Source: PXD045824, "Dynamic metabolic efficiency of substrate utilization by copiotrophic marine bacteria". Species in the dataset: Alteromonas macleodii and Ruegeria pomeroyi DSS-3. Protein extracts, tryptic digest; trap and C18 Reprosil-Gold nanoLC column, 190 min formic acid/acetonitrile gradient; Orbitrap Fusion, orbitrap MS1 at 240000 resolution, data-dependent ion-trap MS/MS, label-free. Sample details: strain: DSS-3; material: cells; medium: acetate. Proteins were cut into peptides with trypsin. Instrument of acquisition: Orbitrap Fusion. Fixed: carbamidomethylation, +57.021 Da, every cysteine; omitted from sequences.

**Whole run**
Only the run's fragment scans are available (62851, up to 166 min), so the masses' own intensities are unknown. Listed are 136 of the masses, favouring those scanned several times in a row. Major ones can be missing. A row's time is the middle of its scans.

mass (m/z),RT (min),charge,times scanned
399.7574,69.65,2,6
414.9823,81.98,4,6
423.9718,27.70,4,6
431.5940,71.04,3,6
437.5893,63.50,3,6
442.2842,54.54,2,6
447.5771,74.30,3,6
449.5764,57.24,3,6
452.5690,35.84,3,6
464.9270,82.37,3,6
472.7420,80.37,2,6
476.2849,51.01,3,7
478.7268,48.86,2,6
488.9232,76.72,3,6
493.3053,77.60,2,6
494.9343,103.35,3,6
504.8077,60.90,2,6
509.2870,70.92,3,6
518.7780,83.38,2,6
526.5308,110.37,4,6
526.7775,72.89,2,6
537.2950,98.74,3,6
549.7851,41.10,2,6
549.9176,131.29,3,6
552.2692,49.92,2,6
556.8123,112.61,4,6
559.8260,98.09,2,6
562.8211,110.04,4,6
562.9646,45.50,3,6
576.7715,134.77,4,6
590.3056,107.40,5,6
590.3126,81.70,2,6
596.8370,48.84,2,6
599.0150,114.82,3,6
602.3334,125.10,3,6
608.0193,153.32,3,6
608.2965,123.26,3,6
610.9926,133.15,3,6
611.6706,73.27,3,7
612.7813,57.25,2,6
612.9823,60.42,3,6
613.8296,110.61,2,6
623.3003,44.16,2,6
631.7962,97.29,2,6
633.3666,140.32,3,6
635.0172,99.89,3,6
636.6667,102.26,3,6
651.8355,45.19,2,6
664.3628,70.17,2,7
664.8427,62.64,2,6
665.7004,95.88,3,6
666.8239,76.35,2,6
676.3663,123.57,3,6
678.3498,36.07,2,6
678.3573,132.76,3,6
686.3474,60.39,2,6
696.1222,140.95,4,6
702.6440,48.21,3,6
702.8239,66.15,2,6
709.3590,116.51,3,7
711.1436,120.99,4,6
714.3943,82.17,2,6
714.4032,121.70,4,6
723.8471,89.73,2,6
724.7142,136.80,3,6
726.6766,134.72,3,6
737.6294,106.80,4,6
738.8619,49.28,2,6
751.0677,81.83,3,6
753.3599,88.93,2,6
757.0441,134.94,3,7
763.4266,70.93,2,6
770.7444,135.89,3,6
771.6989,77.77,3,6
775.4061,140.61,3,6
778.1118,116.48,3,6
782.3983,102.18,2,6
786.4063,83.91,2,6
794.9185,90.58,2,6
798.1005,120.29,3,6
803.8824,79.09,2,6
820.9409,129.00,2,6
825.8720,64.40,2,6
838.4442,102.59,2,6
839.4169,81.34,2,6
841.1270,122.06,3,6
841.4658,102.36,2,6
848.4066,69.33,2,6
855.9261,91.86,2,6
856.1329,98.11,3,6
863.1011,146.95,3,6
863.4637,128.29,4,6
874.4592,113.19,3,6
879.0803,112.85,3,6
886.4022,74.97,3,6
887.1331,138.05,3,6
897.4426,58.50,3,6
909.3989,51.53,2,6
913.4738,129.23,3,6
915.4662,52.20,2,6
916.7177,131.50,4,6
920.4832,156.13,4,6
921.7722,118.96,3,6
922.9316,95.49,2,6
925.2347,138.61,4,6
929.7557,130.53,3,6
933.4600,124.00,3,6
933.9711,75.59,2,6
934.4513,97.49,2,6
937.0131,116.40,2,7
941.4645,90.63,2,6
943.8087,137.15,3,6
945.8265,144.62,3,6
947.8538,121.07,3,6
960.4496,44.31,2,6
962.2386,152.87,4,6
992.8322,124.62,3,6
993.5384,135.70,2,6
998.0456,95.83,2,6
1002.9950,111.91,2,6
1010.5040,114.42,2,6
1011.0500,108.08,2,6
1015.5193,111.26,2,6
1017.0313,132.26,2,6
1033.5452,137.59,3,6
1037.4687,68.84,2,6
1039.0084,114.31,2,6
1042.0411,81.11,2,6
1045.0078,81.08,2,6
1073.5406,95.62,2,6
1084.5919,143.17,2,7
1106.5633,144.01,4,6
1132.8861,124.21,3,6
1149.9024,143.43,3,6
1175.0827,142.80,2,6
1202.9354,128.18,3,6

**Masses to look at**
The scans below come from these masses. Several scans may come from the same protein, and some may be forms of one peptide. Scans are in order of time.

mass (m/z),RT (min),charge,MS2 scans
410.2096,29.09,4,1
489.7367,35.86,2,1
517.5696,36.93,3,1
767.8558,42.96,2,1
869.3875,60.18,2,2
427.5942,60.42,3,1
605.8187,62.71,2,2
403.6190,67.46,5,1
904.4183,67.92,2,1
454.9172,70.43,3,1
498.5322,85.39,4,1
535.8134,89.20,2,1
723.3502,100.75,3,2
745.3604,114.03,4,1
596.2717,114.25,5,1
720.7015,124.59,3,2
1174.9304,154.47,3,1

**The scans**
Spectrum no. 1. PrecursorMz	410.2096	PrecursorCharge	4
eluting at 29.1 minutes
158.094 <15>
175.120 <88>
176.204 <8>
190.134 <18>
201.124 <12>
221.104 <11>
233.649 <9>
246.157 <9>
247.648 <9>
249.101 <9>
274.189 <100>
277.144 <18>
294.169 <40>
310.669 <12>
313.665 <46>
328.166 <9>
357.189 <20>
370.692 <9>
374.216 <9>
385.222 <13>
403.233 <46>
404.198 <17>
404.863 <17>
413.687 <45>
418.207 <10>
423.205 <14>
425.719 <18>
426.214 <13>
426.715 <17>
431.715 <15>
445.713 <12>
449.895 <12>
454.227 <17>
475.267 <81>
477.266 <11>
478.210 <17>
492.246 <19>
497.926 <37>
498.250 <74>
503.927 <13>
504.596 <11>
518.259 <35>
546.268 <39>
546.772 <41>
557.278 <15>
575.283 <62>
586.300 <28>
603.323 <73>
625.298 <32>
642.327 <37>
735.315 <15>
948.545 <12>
Annotated peaks: 175.120 y1, 475.267 y4, 603.323 y5, 518.259 b9 2+, 586.300 y5-NH3, 357.189 y3-NH3, 425.719 y7-H2O 2+, 158.094 y1-NH3, 426.214 y7-NH3 2+, 503.927 y12 3+, 385.222 int LRD, 370.692 y6 2+, 374.216 y3, 246.157 y2
First choice: GAQELRDQHQTQAR, 99%
From: 5-aminolevulinate synthase (hemA-1, Q5LQ97)

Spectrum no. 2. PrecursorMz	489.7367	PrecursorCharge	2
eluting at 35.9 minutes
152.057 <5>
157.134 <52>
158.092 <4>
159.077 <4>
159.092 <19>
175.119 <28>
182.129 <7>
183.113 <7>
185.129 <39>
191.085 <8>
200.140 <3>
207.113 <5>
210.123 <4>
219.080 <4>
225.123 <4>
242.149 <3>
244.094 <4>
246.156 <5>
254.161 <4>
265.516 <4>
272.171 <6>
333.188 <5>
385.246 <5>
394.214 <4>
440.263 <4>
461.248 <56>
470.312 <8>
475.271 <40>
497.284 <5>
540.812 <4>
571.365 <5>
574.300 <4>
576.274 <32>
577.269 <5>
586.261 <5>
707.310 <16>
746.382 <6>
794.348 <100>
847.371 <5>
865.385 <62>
Annotated peaks: 794.348 y7, 865.385 y8, 461.248 y4, 157.134 a2, 185.129 b2, 576.274 y5, 175.119 y1, 707.310 y6, 191.085 int SM-CO, 333.188 y3, 847.371 y8-H2O, 158.092 y1-NH3, 244.094 int DQ, 219.080 int SM, 159.077 int AS
First choice: IASMDQGTR, 99%
From: Uncharacterized protein (SPO2754, Q5LPU5)

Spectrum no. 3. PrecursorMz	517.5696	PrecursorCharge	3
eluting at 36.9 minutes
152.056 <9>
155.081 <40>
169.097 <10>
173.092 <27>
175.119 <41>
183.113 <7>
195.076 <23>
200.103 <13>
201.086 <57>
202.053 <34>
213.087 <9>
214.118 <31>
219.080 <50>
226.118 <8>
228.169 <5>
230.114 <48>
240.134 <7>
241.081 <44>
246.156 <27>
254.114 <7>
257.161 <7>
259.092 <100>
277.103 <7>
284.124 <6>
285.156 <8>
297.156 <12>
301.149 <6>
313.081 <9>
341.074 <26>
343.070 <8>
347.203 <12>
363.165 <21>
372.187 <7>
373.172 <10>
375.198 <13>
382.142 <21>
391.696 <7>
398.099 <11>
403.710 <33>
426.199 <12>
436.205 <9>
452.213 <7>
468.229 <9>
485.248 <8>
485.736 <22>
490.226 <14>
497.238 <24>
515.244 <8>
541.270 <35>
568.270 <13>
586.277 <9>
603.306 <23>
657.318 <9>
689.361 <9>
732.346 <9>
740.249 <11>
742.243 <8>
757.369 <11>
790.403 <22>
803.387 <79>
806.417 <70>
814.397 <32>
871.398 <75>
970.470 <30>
Annotated peaks: 871.398 y9, 219.080 b2, 175.119 y1, 155.081 b2-CH4SO, 214.118 int VGG, 970.470 y10, 246.156 y2, 485.736 y10 2+, 382.142 b3, 363.165 int YAQ, 347.203 y3, 757.369 y7, 436.205 y9 2+, 285.156 int QVG
First choice: AM[+15.9949]YAQVGGSEGHTAR, 99%
From: CBS domain protein (SPO1631, Q5LSY3)
Probably co-isolated: TQAEIDEAR, charge 2, m/z 516.75; its peaks: 230.114 b2, 301.149 b3, 375.198 y3, 490.226 y4, 603.306 y5, 803.387 y7

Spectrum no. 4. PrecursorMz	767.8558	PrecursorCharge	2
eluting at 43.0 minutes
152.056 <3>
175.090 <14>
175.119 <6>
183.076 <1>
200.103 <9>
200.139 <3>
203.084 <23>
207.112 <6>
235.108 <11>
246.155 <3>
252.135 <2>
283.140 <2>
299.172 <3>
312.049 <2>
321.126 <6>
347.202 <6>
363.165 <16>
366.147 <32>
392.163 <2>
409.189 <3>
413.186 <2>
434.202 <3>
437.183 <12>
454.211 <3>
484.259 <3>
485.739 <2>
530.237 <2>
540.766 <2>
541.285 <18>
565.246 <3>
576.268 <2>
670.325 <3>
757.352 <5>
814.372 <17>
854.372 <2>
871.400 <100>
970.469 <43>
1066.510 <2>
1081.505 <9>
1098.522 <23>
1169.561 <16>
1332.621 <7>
Against scan 3, the neutral mass is about 15.99 Da lighter. The peaks in common include scan 3's y1, y2, y3, y7, y9, y10 and y10 2+. Moved by the same mass: that scan's b2 to 203.084, b3 to 366.147.
Annotated peaks: 871.400 y9, 970.469 y10, 366.147 b3, 203.084 b2, 1098.522 y11, 541.285 y5, 814.372 y8, 363.165 int YAQ, 1169.561 y12, 175.090 a2, 437.183 b4, 235.108 int YA, 200.103 int AQ, 1081.505 y11-NH3, 1332.621 y13, 175.119 y1, 207.112 int YA-CO, 347.202 y3, 757.352 y7, 670.325 y6, 565.246 b5, 409.189 a4, 246.155 y2, 299.172 int AQV, 484.259 y4, 485.739 y10 2+, 854.372 y9-NH3, 540.766 y11-H2O 2+
First choice: AMYAQVGGSEGHTAR, 99%
From: CBS domain protein (SPO1631, Q5LSY3)

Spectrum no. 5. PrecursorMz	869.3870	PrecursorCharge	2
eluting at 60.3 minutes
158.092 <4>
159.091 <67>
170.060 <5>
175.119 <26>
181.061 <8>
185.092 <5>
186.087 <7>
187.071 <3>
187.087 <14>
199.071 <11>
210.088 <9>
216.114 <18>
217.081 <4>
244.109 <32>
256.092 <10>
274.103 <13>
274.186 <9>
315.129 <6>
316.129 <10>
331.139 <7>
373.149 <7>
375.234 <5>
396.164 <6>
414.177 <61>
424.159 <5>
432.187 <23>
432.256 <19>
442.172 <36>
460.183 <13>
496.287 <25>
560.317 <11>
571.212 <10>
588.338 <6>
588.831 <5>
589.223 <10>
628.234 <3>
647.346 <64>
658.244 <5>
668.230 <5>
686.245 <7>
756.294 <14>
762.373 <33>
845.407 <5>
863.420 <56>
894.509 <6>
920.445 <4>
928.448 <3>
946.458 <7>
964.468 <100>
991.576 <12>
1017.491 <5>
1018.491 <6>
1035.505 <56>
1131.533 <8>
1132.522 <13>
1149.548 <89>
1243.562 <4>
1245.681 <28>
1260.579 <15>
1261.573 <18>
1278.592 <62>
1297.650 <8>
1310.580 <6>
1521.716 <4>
Annotated peaks: 964.468 y9, 1149.548 y11, 159.091 imm. W, 647.346 y6, 1278.592 y12, 863.420 y8, 1035.505 y10, 442.172 b4-H2O, 762.373 y7, 244.109 int GW, 175.119 y1, 432.187 a4, 432.256 y4, 216.114 int GW-CO, 1261.573 y12-NH3, 1260.579 y12-H2O, 756.294 b7-H2O, 1132.522 y11-NH3, 274.103 b3, 460.183 b4, 199.071 b2-H2O, 560.317 y5, 256.092 b3-H2O, 589.223 b5, 316.129 int WE, 571.212 b5-H2O, 274.186 y2, 1131.533 y11-H2O, 686.245 b6-NH3, 186.087 int NA, 373.149 int GWE, 946.458 y9-H2O, 331.139 int SGW, 1018.491 y10-H2O M+1, 315.129 int ENA, 1017.491 y10-H2O, 845.407 y8-H2O, 375.234 y3, 158.092 y1-NH3, 217.081 b2
First choice: ESGWENATTDSQGTVR, 99%
From: Surface antigen domain-containing protein (SPO0876a, V5UZ05)

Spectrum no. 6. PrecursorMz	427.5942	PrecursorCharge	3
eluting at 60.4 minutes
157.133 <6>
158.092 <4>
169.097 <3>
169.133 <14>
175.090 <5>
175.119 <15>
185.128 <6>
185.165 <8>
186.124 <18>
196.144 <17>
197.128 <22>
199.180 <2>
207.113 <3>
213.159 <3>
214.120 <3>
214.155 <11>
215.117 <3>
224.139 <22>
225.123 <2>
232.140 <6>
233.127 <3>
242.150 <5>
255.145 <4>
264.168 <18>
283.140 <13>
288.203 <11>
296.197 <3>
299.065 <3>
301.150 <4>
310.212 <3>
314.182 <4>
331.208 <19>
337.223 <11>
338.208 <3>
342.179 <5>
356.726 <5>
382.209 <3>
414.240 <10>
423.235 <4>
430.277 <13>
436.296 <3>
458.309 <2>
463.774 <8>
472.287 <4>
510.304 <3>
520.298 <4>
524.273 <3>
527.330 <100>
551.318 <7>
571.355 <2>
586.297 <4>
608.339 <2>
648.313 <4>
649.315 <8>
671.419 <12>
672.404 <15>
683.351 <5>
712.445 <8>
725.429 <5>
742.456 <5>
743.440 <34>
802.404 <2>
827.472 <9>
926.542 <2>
Annotated peaks: 527.330 y5, 224.139 b2-H2O, 197.128 int PV, 331.208 y3, 186.124 int GK, 264.168 y5 2+, 175.119 y1, 169.133 int PV-CO, 430.277 y4, 337.223 b3-H2O, 214.155 a2, 414.240 y8 2+, 827.472 y8, 185.165 int IV-CO, 463.774 y9 2+, 712.445 y7, 551.318 b5-H2O, 232.140 y2, 356.726 y7 2+, 242.150 b2, 158.092 y1-NH3, 314.182 y3-NH3, 301.150 int DGK, 436.296 b4-H2O, 338.208 b3-NH3, 510.304 y5-NH3, 213.159 int IV, 296.197 int PVV, 608.339 b6-H2O, 225.123 b2-NH3, 926.542 y9
First choice: QLIVDGKPVVGR, 99%
From: Surface antigen domain-containing protein (SPO0876a, V5UZ05)

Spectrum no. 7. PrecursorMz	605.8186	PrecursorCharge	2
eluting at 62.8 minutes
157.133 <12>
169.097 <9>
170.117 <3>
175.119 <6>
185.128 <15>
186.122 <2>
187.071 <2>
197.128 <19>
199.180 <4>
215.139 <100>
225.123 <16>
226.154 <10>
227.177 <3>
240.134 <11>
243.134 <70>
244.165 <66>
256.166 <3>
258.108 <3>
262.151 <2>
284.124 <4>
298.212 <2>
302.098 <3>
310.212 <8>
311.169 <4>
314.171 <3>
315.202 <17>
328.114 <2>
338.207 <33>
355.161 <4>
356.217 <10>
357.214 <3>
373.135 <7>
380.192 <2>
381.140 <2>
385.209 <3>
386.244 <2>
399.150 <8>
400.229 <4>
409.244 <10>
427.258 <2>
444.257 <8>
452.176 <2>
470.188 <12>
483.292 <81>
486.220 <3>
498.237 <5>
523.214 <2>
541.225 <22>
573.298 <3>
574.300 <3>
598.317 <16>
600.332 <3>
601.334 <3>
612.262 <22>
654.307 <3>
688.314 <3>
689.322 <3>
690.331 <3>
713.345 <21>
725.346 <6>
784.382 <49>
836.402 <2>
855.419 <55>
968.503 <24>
Annotated peaks: 215.139 a2, 483.292 y5, 243.134 b2, 244.165 y2, 855.419 y9, 784.382 y8, 338.207 b3-H2O, 968.503 y10, 713.345 y7, 315.202 y3, 225.123 b2-H2O, 598.317 y6, 185.128 int LA, 157.133 int LA-CO, 240.134 int PAA, 356.217 b3, 409.244 b4-H2O, 226.154 y2-H2O, 169.097 int PA, 399.150 int ADDP, 373.135 int AADD, 355.161 int DPAA, 284.124 int DPA, 199.180 int LL-CO, 227.177 int LL, 256.166 int LAA, 302.098 int ADD, 258.108 int AAD, 427.258 b4, 328.114 int DDP, 386.244 y4, 187.071 int AD, 298.212 int LLA
First choice: ELLAADDPAAPK, 99%
From: 5-aminolevulinate synthase (hemA-1, Q5LQ97)

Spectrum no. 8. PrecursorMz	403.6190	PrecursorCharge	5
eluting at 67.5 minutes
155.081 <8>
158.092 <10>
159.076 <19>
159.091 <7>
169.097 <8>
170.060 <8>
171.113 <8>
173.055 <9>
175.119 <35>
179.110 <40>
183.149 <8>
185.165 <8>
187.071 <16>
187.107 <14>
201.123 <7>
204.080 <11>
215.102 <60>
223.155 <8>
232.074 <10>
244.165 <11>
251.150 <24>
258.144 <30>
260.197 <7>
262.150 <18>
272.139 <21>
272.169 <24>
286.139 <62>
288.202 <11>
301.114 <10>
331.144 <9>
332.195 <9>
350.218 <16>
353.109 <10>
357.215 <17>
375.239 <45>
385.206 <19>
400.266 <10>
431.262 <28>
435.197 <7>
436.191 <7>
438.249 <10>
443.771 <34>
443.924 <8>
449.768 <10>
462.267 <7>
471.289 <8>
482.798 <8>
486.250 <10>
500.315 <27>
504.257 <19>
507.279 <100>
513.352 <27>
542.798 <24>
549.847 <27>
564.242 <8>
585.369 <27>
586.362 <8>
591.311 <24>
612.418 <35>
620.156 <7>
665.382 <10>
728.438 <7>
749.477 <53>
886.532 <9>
Annotated peaks: 286.139 b3, 215.102 b2, 749.477 y6, 375.239 y6 2+, 612.418 y5, 443.771 y7 2+, 258.144 a3, 513.352 y4, 500.315 y8 2+, 549.847 y9 2+, 585.369 y10 2+, 251.150 int LH, 159.076 int DA-CO, 385.206 b4, 357.215 a4, 187.071 int DA, 350.218 int VLH, 187.107 a2, 244.165 y2, 204.080 int CA-CO, 400.266 y3, 301.114 int QGD, 665.382 y11 2+, 232.074 int CA, 886.532 y7, 331.144 int CAV, 173.055 int GD, 171.113 int AV, 443.924 y11 3+, 223.155 int LH-CO
First choice: VDAVQGDCAVLHHVIRPK, 99%
From: Surface antigen domain-containing protein (SPO0876a, V5UZ05)

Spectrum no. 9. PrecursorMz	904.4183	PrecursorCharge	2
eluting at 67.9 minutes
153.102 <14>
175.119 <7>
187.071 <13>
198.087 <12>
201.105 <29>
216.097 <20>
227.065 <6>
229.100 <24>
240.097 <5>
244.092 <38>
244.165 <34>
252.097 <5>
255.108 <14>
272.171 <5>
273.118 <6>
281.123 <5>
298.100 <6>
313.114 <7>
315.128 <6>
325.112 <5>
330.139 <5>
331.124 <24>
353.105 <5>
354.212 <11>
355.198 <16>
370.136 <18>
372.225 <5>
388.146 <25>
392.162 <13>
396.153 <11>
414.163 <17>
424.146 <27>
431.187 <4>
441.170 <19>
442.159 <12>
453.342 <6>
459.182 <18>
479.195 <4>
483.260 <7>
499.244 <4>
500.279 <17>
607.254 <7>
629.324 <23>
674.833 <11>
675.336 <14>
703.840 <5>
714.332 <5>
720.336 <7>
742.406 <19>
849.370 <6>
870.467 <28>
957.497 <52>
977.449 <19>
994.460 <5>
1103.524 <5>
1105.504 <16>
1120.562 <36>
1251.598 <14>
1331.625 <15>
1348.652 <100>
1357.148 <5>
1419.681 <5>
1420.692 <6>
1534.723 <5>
Annotated peaks: 1348.652 y12, 957.497 y9, 244.092 int QD, 1120.562 y10, 244.165 y2, 201.105 int PM-CO, 870.467 y8, 388.146 b4, 229.100 int PM, 331.124 int SQD, 629.324 y5, 216.097 int SQ, 441.170 b5-H2O, 742.406 y6, 459.182 b5, 370.136 b4-H2O, 500.279 y4, 355.198 y3-NH3, 1331.625 y12-NH3, 675.336 y12 2+ M+1, 1251.598 y11, 255.108 b3-H2O, 187.071 int DA, 392.162 int PMY, 442.159 b5-NH3, 198.087 int SQ-H2O, 674.833 y12 2+, 354.212 y3-H2O, 607.254 int PMYSGA, 483.260 y4-NH3, 313.114 int SQD-H2O, 273.118 b3, 315.128 int QDA, 1420.692 y13 M+1, 372.225 y3, 1103.524 y10-NH3, 1419.681 y13, 1534.723 y14, 431.187 a5, 479.195 int PMYS
First choice: GSQDAPMYSGALEQQPK with an M+1 precursor, 99%
From: Transcriptional regulator, DeoR family (SPO0707, Q5LVJ4)

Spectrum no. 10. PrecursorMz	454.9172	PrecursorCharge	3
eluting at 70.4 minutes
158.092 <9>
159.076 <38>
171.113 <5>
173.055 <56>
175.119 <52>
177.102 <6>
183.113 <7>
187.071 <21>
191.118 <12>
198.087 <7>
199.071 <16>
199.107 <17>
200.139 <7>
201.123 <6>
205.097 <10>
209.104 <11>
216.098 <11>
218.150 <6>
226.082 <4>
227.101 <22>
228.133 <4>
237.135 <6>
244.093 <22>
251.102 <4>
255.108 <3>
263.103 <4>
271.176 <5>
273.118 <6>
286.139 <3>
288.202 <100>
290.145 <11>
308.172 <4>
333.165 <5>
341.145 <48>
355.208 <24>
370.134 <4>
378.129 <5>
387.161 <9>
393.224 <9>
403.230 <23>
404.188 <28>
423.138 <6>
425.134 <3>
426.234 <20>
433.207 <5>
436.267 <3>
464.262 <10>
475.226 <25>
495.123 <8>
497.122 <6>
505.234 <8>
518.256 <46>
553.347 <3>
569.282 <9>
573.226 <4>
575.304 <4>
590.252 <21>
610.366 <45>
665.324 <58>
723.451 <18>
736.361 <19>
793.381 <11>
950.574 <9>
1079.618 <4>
Annotated peaks: 341.145 int PEN, 610.366 y6, 159.076 a2, 355.208 y3, 187.071 b2, 723.451 y7, 393.224 int GVVH, 950.574 y9, 200.139 y2-H2O, 201.123 y2-NH3, 218.150 y2, 308.172 int VHA, 1079.618 y10, 436.267 y4-H2O, 553.347 y5
First choice: GEPENIIGVVHAK, 99%
From: CBS domain protein (SPO1631, Q5LSY3)

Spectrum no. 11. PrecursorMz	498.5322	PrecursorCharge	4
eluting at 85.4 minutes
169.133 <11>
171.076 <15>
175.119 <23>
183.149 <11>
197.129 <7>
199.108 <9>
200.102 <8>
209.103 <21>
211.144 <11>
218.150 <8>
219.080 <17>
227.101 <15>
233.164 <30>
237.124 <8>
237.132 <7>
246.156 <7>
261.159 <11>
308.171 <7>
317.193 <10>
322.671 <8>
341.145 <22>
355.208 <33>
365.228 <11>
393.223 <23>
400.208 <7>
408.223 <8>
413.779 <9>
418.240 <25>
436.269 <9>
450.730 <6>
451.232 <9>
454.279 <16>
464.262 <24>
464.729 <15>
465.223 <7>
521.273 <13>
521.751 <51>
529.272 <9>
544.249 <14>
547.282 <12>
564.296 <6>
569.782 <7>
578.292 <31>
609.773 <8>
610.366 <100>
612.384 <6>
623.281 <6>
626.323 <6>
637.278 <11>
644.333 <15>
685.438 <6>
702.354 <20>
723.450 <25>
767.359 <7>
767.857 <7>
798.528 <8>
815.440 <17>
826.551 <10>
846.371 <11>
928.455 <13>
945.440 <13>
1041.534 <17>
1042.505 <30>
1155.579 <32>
Relative to scan 10, this peptide measures about 628.37 Da heavier. Shared peaks include that scan's y2, y3, y6 and y7. Moved by the same mass: that scan's b2 to 815.440 (b7 here).
Annotated peaks: 610.366 y6, 355.208 y3, 1155.579 b10, 578.292 b10 2+, 723.450 y7, 393.223 int GVVH, 341.145 int PEN, 702.354 int PVYRGE, 1041.534 b9, 815.440 b7, 454.279 y4, 521.273 b9 2+, 183.149 a2, 211.144 b2, 436.269 y4-H2O, 218.150 y2, 408.223 b7 2+, 308.171 int VHA, 569.782 b10-NH3 2+, 626.323 b11-NH3 2+
First choice: LPVYRGEPENIIGVVHAK, 99%
From: CBS domain protein (SPO1631, Q5LSY3)

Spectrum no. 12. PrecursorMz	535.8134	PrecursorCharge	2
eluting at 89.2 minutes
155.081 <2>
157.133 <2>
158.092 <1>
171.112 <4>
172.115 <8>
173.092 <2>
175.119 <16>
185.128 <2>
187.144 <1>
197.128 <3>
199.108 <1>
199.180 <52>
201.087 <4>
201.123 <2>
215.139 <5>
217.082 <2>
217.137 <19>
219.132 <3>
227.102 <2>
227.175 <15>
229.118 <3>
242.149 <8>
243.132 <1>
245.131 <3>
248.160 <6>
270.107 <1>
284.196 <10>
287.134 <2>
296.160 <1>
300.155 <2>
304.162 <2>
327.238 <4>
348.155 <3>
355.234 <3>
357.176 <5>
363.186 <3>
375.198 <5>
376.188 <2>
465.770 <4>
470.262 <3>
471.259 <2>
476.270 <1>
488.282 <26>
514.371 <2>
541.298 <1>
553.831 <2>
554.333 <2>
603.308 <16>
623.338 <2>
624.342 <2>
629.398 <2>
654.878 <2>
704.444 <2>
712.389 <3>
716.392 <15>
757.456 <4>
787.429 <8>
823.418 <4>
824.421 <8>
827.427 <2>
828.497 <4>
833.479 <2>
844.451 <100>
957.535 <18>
Annotated peaks: 844.451 y8, 199.180 a2, 488.282 y4, 957.535 y9, 603.308 y5, 175.119 y1, 227.175 b2, 716.392 y6, 284.196 b3, 787.429 y7, 242.149 int LGA, 375.198 y3, 357.176 int GALD, 171.112 int LG, 201.087 int AE, 327.238 a4, 229.118 int LD, 355.234 b4, 470.262 y9-H2O 2+, 185.128 int AL, 157.133 int AL-CO, 827.427 y8-NH3, 173.092 int AE-CO, 201.123 int LD-CO, 300.155 int ALD, 287.134 y2-NH3, 304.162 y2, 471.259 y4-NH3, 158.092 y1-NH3
First choice: ILGALDLAER, 99%
From: CBS domain protein (SPO1631, Q5LSY3)

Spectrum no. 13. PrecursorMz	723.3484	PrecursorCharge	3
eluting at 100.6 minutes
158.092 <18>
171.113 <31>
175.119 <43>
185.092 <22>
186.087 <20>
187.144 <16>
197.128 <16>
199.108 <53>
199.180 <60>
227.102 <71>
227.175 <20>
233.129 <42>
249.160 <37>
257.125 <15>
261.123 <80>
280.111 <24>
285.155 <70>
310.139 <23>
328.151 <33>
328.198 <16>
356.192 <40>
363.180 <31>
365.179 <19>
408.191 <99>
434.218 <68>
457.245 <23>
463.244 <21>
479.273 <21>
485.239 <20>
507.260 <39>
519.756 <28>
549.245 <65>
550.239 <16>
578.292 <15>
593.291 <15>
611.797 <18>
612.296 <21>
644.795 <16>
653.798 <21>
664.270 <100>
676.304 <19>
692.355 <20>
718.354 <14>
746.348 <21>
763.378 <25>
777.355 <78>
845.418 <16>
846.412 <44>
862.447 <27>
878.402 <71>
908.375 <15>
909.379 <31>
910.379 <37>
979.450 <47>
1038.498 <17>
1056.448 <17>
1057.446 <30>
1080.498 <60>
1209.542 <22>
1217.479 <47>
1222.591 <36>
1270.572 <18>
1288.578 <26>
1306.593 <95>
Annotated peaks: 664.270 y5, 408.191 int PYF, 1306.593 y11, 261.123 int PY, 777.355 y6, 227.102 int PE, 878.402 y7, 285.155 b3, 434.218 y3, 549.245 y4, 1080.498 y9, 199.108 int PE-CO, 979.450 y8, 175.119 y1, 233.129 int PY-CO, 356.192 b4, 507.260 int PYFV, 328.151 int PET, 171.113 b2, 862.447 b8, 1288.578 y11-H2O, 763.378 b7, 310.139 int PET-H2O, 1209.542 y10, 746.348 b7-NH3, 653.798 y11 2+, 186.087 int AN, 158.092 y1-NH3, 328.198 a4, 644.795 y11-H2O 2+, 197.128 int VP, 845.418 b8-NH3, 257.125 int ANA
First choice: VANAPYFVPETTTLDDQMR, 99%
From: CBS domain protein (SPO1631, Q5LSY3)

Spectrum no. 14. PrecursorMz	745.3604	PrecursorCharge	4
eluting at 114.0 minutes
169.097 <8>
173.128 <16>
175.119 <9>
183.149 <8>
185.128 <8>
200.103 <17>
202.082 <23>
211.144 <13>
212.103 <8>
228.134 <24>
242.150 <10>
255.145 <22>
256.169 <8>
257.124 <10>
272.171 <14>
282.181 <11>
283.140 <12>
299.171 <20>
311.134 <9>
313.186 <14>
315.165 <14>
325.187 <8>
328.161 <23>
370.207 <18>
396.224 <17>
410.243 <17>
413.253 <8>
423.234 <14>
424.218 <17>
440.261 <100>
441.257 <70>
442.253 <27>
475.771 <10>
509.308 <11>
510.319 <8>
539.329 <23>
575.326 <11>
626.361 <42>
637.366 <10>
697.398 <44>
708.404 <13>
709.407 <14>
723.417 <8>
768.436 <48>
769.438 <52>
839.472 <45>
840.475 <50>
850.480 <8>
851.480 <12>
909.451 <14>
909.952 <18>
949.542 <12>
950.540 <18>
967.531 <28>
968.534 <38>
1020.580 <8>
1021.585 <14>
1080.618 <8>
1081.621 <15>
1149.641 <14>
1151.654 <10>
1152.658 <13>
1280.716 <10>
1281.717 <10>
Annotated peaks: -
First choice: no peptide assigned

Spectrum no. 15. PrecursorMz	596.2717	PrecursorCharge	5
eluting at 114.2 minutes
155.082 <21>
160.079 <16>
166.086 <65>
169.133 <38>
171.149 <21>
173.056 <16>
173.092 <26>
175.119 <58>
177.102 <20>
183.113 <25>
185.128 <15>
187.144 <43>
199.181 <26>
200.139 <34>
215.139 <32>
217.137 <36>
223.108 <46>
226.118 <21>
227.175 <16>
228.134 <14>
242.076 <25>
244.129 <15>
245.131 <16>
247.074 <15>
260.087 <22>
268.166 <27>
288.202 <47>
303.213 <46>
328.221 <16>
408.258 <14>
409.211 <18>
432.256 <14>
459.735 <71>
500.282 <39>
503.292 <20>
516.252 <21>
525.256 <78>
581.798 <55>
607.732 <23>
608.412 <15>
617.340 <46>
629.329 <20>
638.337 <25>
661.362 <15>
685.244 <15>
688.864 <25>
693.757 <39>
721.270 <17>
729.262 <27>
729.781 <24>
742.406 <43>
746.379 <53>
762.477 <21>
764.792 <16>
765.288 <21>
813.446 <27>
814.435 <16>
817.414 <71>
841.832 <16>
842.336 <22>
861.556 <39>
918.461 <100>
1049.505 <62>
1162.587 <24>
Annotated peaks: -
First choice: unassigned

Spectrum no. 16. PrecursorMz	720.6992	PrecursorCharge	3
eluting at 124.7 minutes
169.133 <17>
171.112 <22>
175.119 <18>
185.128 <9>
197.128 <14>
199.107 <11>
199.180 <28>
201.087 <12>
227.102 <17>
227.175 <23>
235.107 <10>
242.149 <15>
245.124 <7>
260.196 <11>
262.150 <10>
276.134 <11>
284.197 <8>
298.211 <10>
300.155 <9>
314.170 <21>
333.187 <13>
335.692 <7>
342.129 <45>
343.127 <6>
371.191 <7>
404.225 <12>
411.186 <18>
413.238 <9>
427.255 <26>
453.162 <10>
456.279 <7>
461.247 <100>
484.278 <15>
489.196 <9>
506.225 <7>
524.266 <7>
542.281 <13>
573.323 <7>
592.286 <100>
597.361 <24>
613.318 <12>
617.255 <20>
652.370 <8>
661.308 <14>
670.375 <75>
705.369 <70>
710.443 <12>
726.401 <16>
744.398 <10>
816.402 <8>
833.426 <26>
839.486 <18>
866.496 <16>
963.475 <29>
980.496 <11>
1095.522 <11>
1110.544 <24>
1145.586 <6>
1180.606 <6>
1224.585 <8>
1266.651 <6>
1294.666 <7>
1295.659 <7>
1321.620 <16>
Annotated peaks: 592.286 y6, 461.247 y5, 705.369 y7, 342.129 int PED, 963.475 y9-NH3, 199.180 a2, 833.426 y8, 427.255 b4, 597.361 b6, 227.175 b2, 171.112 int LG, 314.170 int IAE, 617.255 int PEDFQ, 175.119 y1, 839.486 b8, 227.102 int EP, 1321.620 y12, 242.149 int QL, 661.308 y12 2+, 333.187 y3, 404.225 y4, 201.087 int AE, 710.443 b7, 276.134 int FQ, 199.107 int EP-CO, 1095.522 y10, 980.496 y9, 262.150 y2, 298.211 b3, 413.238 int ELGL, 489.196 int PEDF, 185.128 int IA, 300.155 int ELG, 816.402 y8-NH3, 284.197 int LGL, 371.191 int AELG, 245.124 y2-NH3, 1180.606 b11
First choice: IIAELGLEPEDFQLMGAASR, 90%
From: Surface antigen domain-containing protein (SPO0876a, V5UZ05)

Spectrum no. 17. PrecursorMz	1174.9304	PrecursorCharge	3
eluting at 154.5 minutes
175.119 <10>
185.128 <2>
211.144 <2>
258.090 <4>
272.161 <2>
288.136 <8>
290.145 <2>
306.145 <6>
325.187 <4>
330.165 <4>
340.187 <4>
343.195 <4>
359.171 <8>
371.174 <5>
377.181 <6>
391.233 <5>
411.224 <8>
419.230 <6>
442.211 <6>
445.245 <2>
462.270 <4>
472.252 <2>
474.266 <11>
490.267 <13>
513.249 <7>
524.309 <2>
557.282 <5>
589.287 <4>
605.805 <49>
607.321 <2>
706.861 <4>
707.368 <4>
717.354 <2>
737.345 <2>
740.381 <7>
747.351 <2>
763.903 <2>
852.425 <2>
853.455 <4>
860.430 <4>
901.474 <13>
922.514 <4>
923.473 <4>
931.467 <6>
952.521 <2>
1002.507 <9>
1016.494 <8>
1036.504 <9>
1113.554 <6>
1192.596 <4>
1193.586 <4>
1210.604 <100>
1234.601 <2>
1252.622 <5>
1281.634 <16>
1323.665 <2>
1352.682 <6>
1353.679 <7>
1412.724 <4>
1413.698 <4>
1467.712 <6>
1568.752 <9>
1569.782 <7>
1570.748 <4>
Annotated peaks: 1210.604 y11, 605.805 y11 2+, 1281.634 y12, 901.474 y8, 490.267 b5, 474.266 y4, 175.119 y1, 1568.752 y15, 1002.507 b10, 411.224 int APLE, 1016.494 y9, 288.136 b3-H2O, 513.249 int PCIAA, 1353.679 y13 M+1, 442.211 int IAPC, 306.145 b3, 1352.682 y13, 931.467 b9, 419.230 b4, 1113.554 y10, 1467.712 y14, 371.174 int PCI, 391.233 a4, 557.282 y10 2+, 340.187 int PLE, 462.270 a5, 343.195 int SAIA, 1412.724 b14, 1193.586 y11-NH3, 258.090 int PC, 860.430 b8, 330.165 int ITD, 1192.596 y11-H2O, 589.287 y5, 524.309 int PLEAI, 290.145 y2, 272.161 int SAI, 472.252 b5-H2O, 747.351 b7, 185.128 int AI, 211.144 int PL, 717.354 y6, 1323.665 b13-H2O
First choice: FSAIAPCIAAPLEAITDLVTDAAPPDALQDALDR with an M+1 precursor, 99%
From: Transcriptional regulator, DeoR family (SPO0707, Q5LVJ4)

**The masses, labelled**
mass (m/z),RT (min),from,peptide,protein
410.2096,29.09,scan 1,GAQELRDQHQTQAR,hemA-1
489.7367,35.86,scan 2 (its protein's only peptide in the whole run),IASMDQGTR,Uncharacterized protein (Q5LPU5) (rests on one peptide)
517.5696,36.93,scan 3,AM[+15.9949]YAQVGGSEGHTAR,CBS domain protein (Q5LSY3)
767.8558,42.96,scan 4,AMYAQVGGSEGHTAR,CBS domain protein (Q5LSY3)
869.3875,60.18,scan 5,ESGWENATTDSQGTVR,Surface antigen domain-containing protein (V5UZ05)
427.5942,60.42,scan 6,QLIVDGKPVVGR,Surface antigen domain-containing protein (V5UZ05)
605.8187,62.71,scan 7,ELLAADDPAAPK,hemA-1
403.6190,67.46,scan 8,VDAVQGDCAVLHHVIRPK,Surface antigen domain-containing protein (V5UZ05)
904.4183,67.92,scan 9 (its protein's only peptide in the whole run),GSQDAPMYSGALEQQPK with an M+1 precursor,"Transcriptional regulator, DeoR family (Q5LVJ4) (rests on one peptide)"
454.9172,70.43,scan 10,GEPENIIGVVHAK,CBS domain protein (Q5LSY3)
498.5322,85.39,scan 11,LPVYRGEPENIIGVVHAK,CBS domain protein (Q5LSY3)
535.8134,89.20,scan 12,ILGALDLAER,CBS domain protein (Q5LSY3)
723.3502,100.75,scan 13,VANAPYFVPETTTLDDQMR,CBS domain protein (Q5LSY3)
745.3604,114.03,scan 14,not assigned,-
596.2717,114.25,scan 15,not assigned,-
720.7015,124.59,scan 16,IIAELGLEPEDFQLMGAASR,Surface antigen domain-containing protein (V5UZ05)
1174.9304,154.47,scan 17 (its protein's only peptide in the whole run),FSAIAPCIAAPLEAITDLVTDAAPPDALQDALDR with an M+1 precursor,"Transcriptional regulator, DeoR family (Q5LVJ4) (rests on one peptide)"

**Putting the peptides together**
- Scans 1 and 7: 2 peptides of 5-aminolevulinate synthase (hemA-1, Q5LQ97). These scans cover residues 169-180 and 297-310 of its 407 residues.
- Scans 3, 4, 10, 11, 12 and 13: 5 peptides of CBS domain protein (SPO1631, Q5LSY3). These scans cover residues 201-210, 246-263, 268-282 and 291-309 of its 435 residues.
- Scans 5, 6, 8 and 16: 4 peptides of Surface antigen domain-containing protein (SPO0876a, V5UZ05). These scans cover residues 26-91 of its 115 residues.
- Scans 9 and 17: 2 peptides of Transcriptional regulator, DeoR family (SPO0707, Q5LVJ4). These scans cover residues 66-82 and 217-250 of its 291 residues.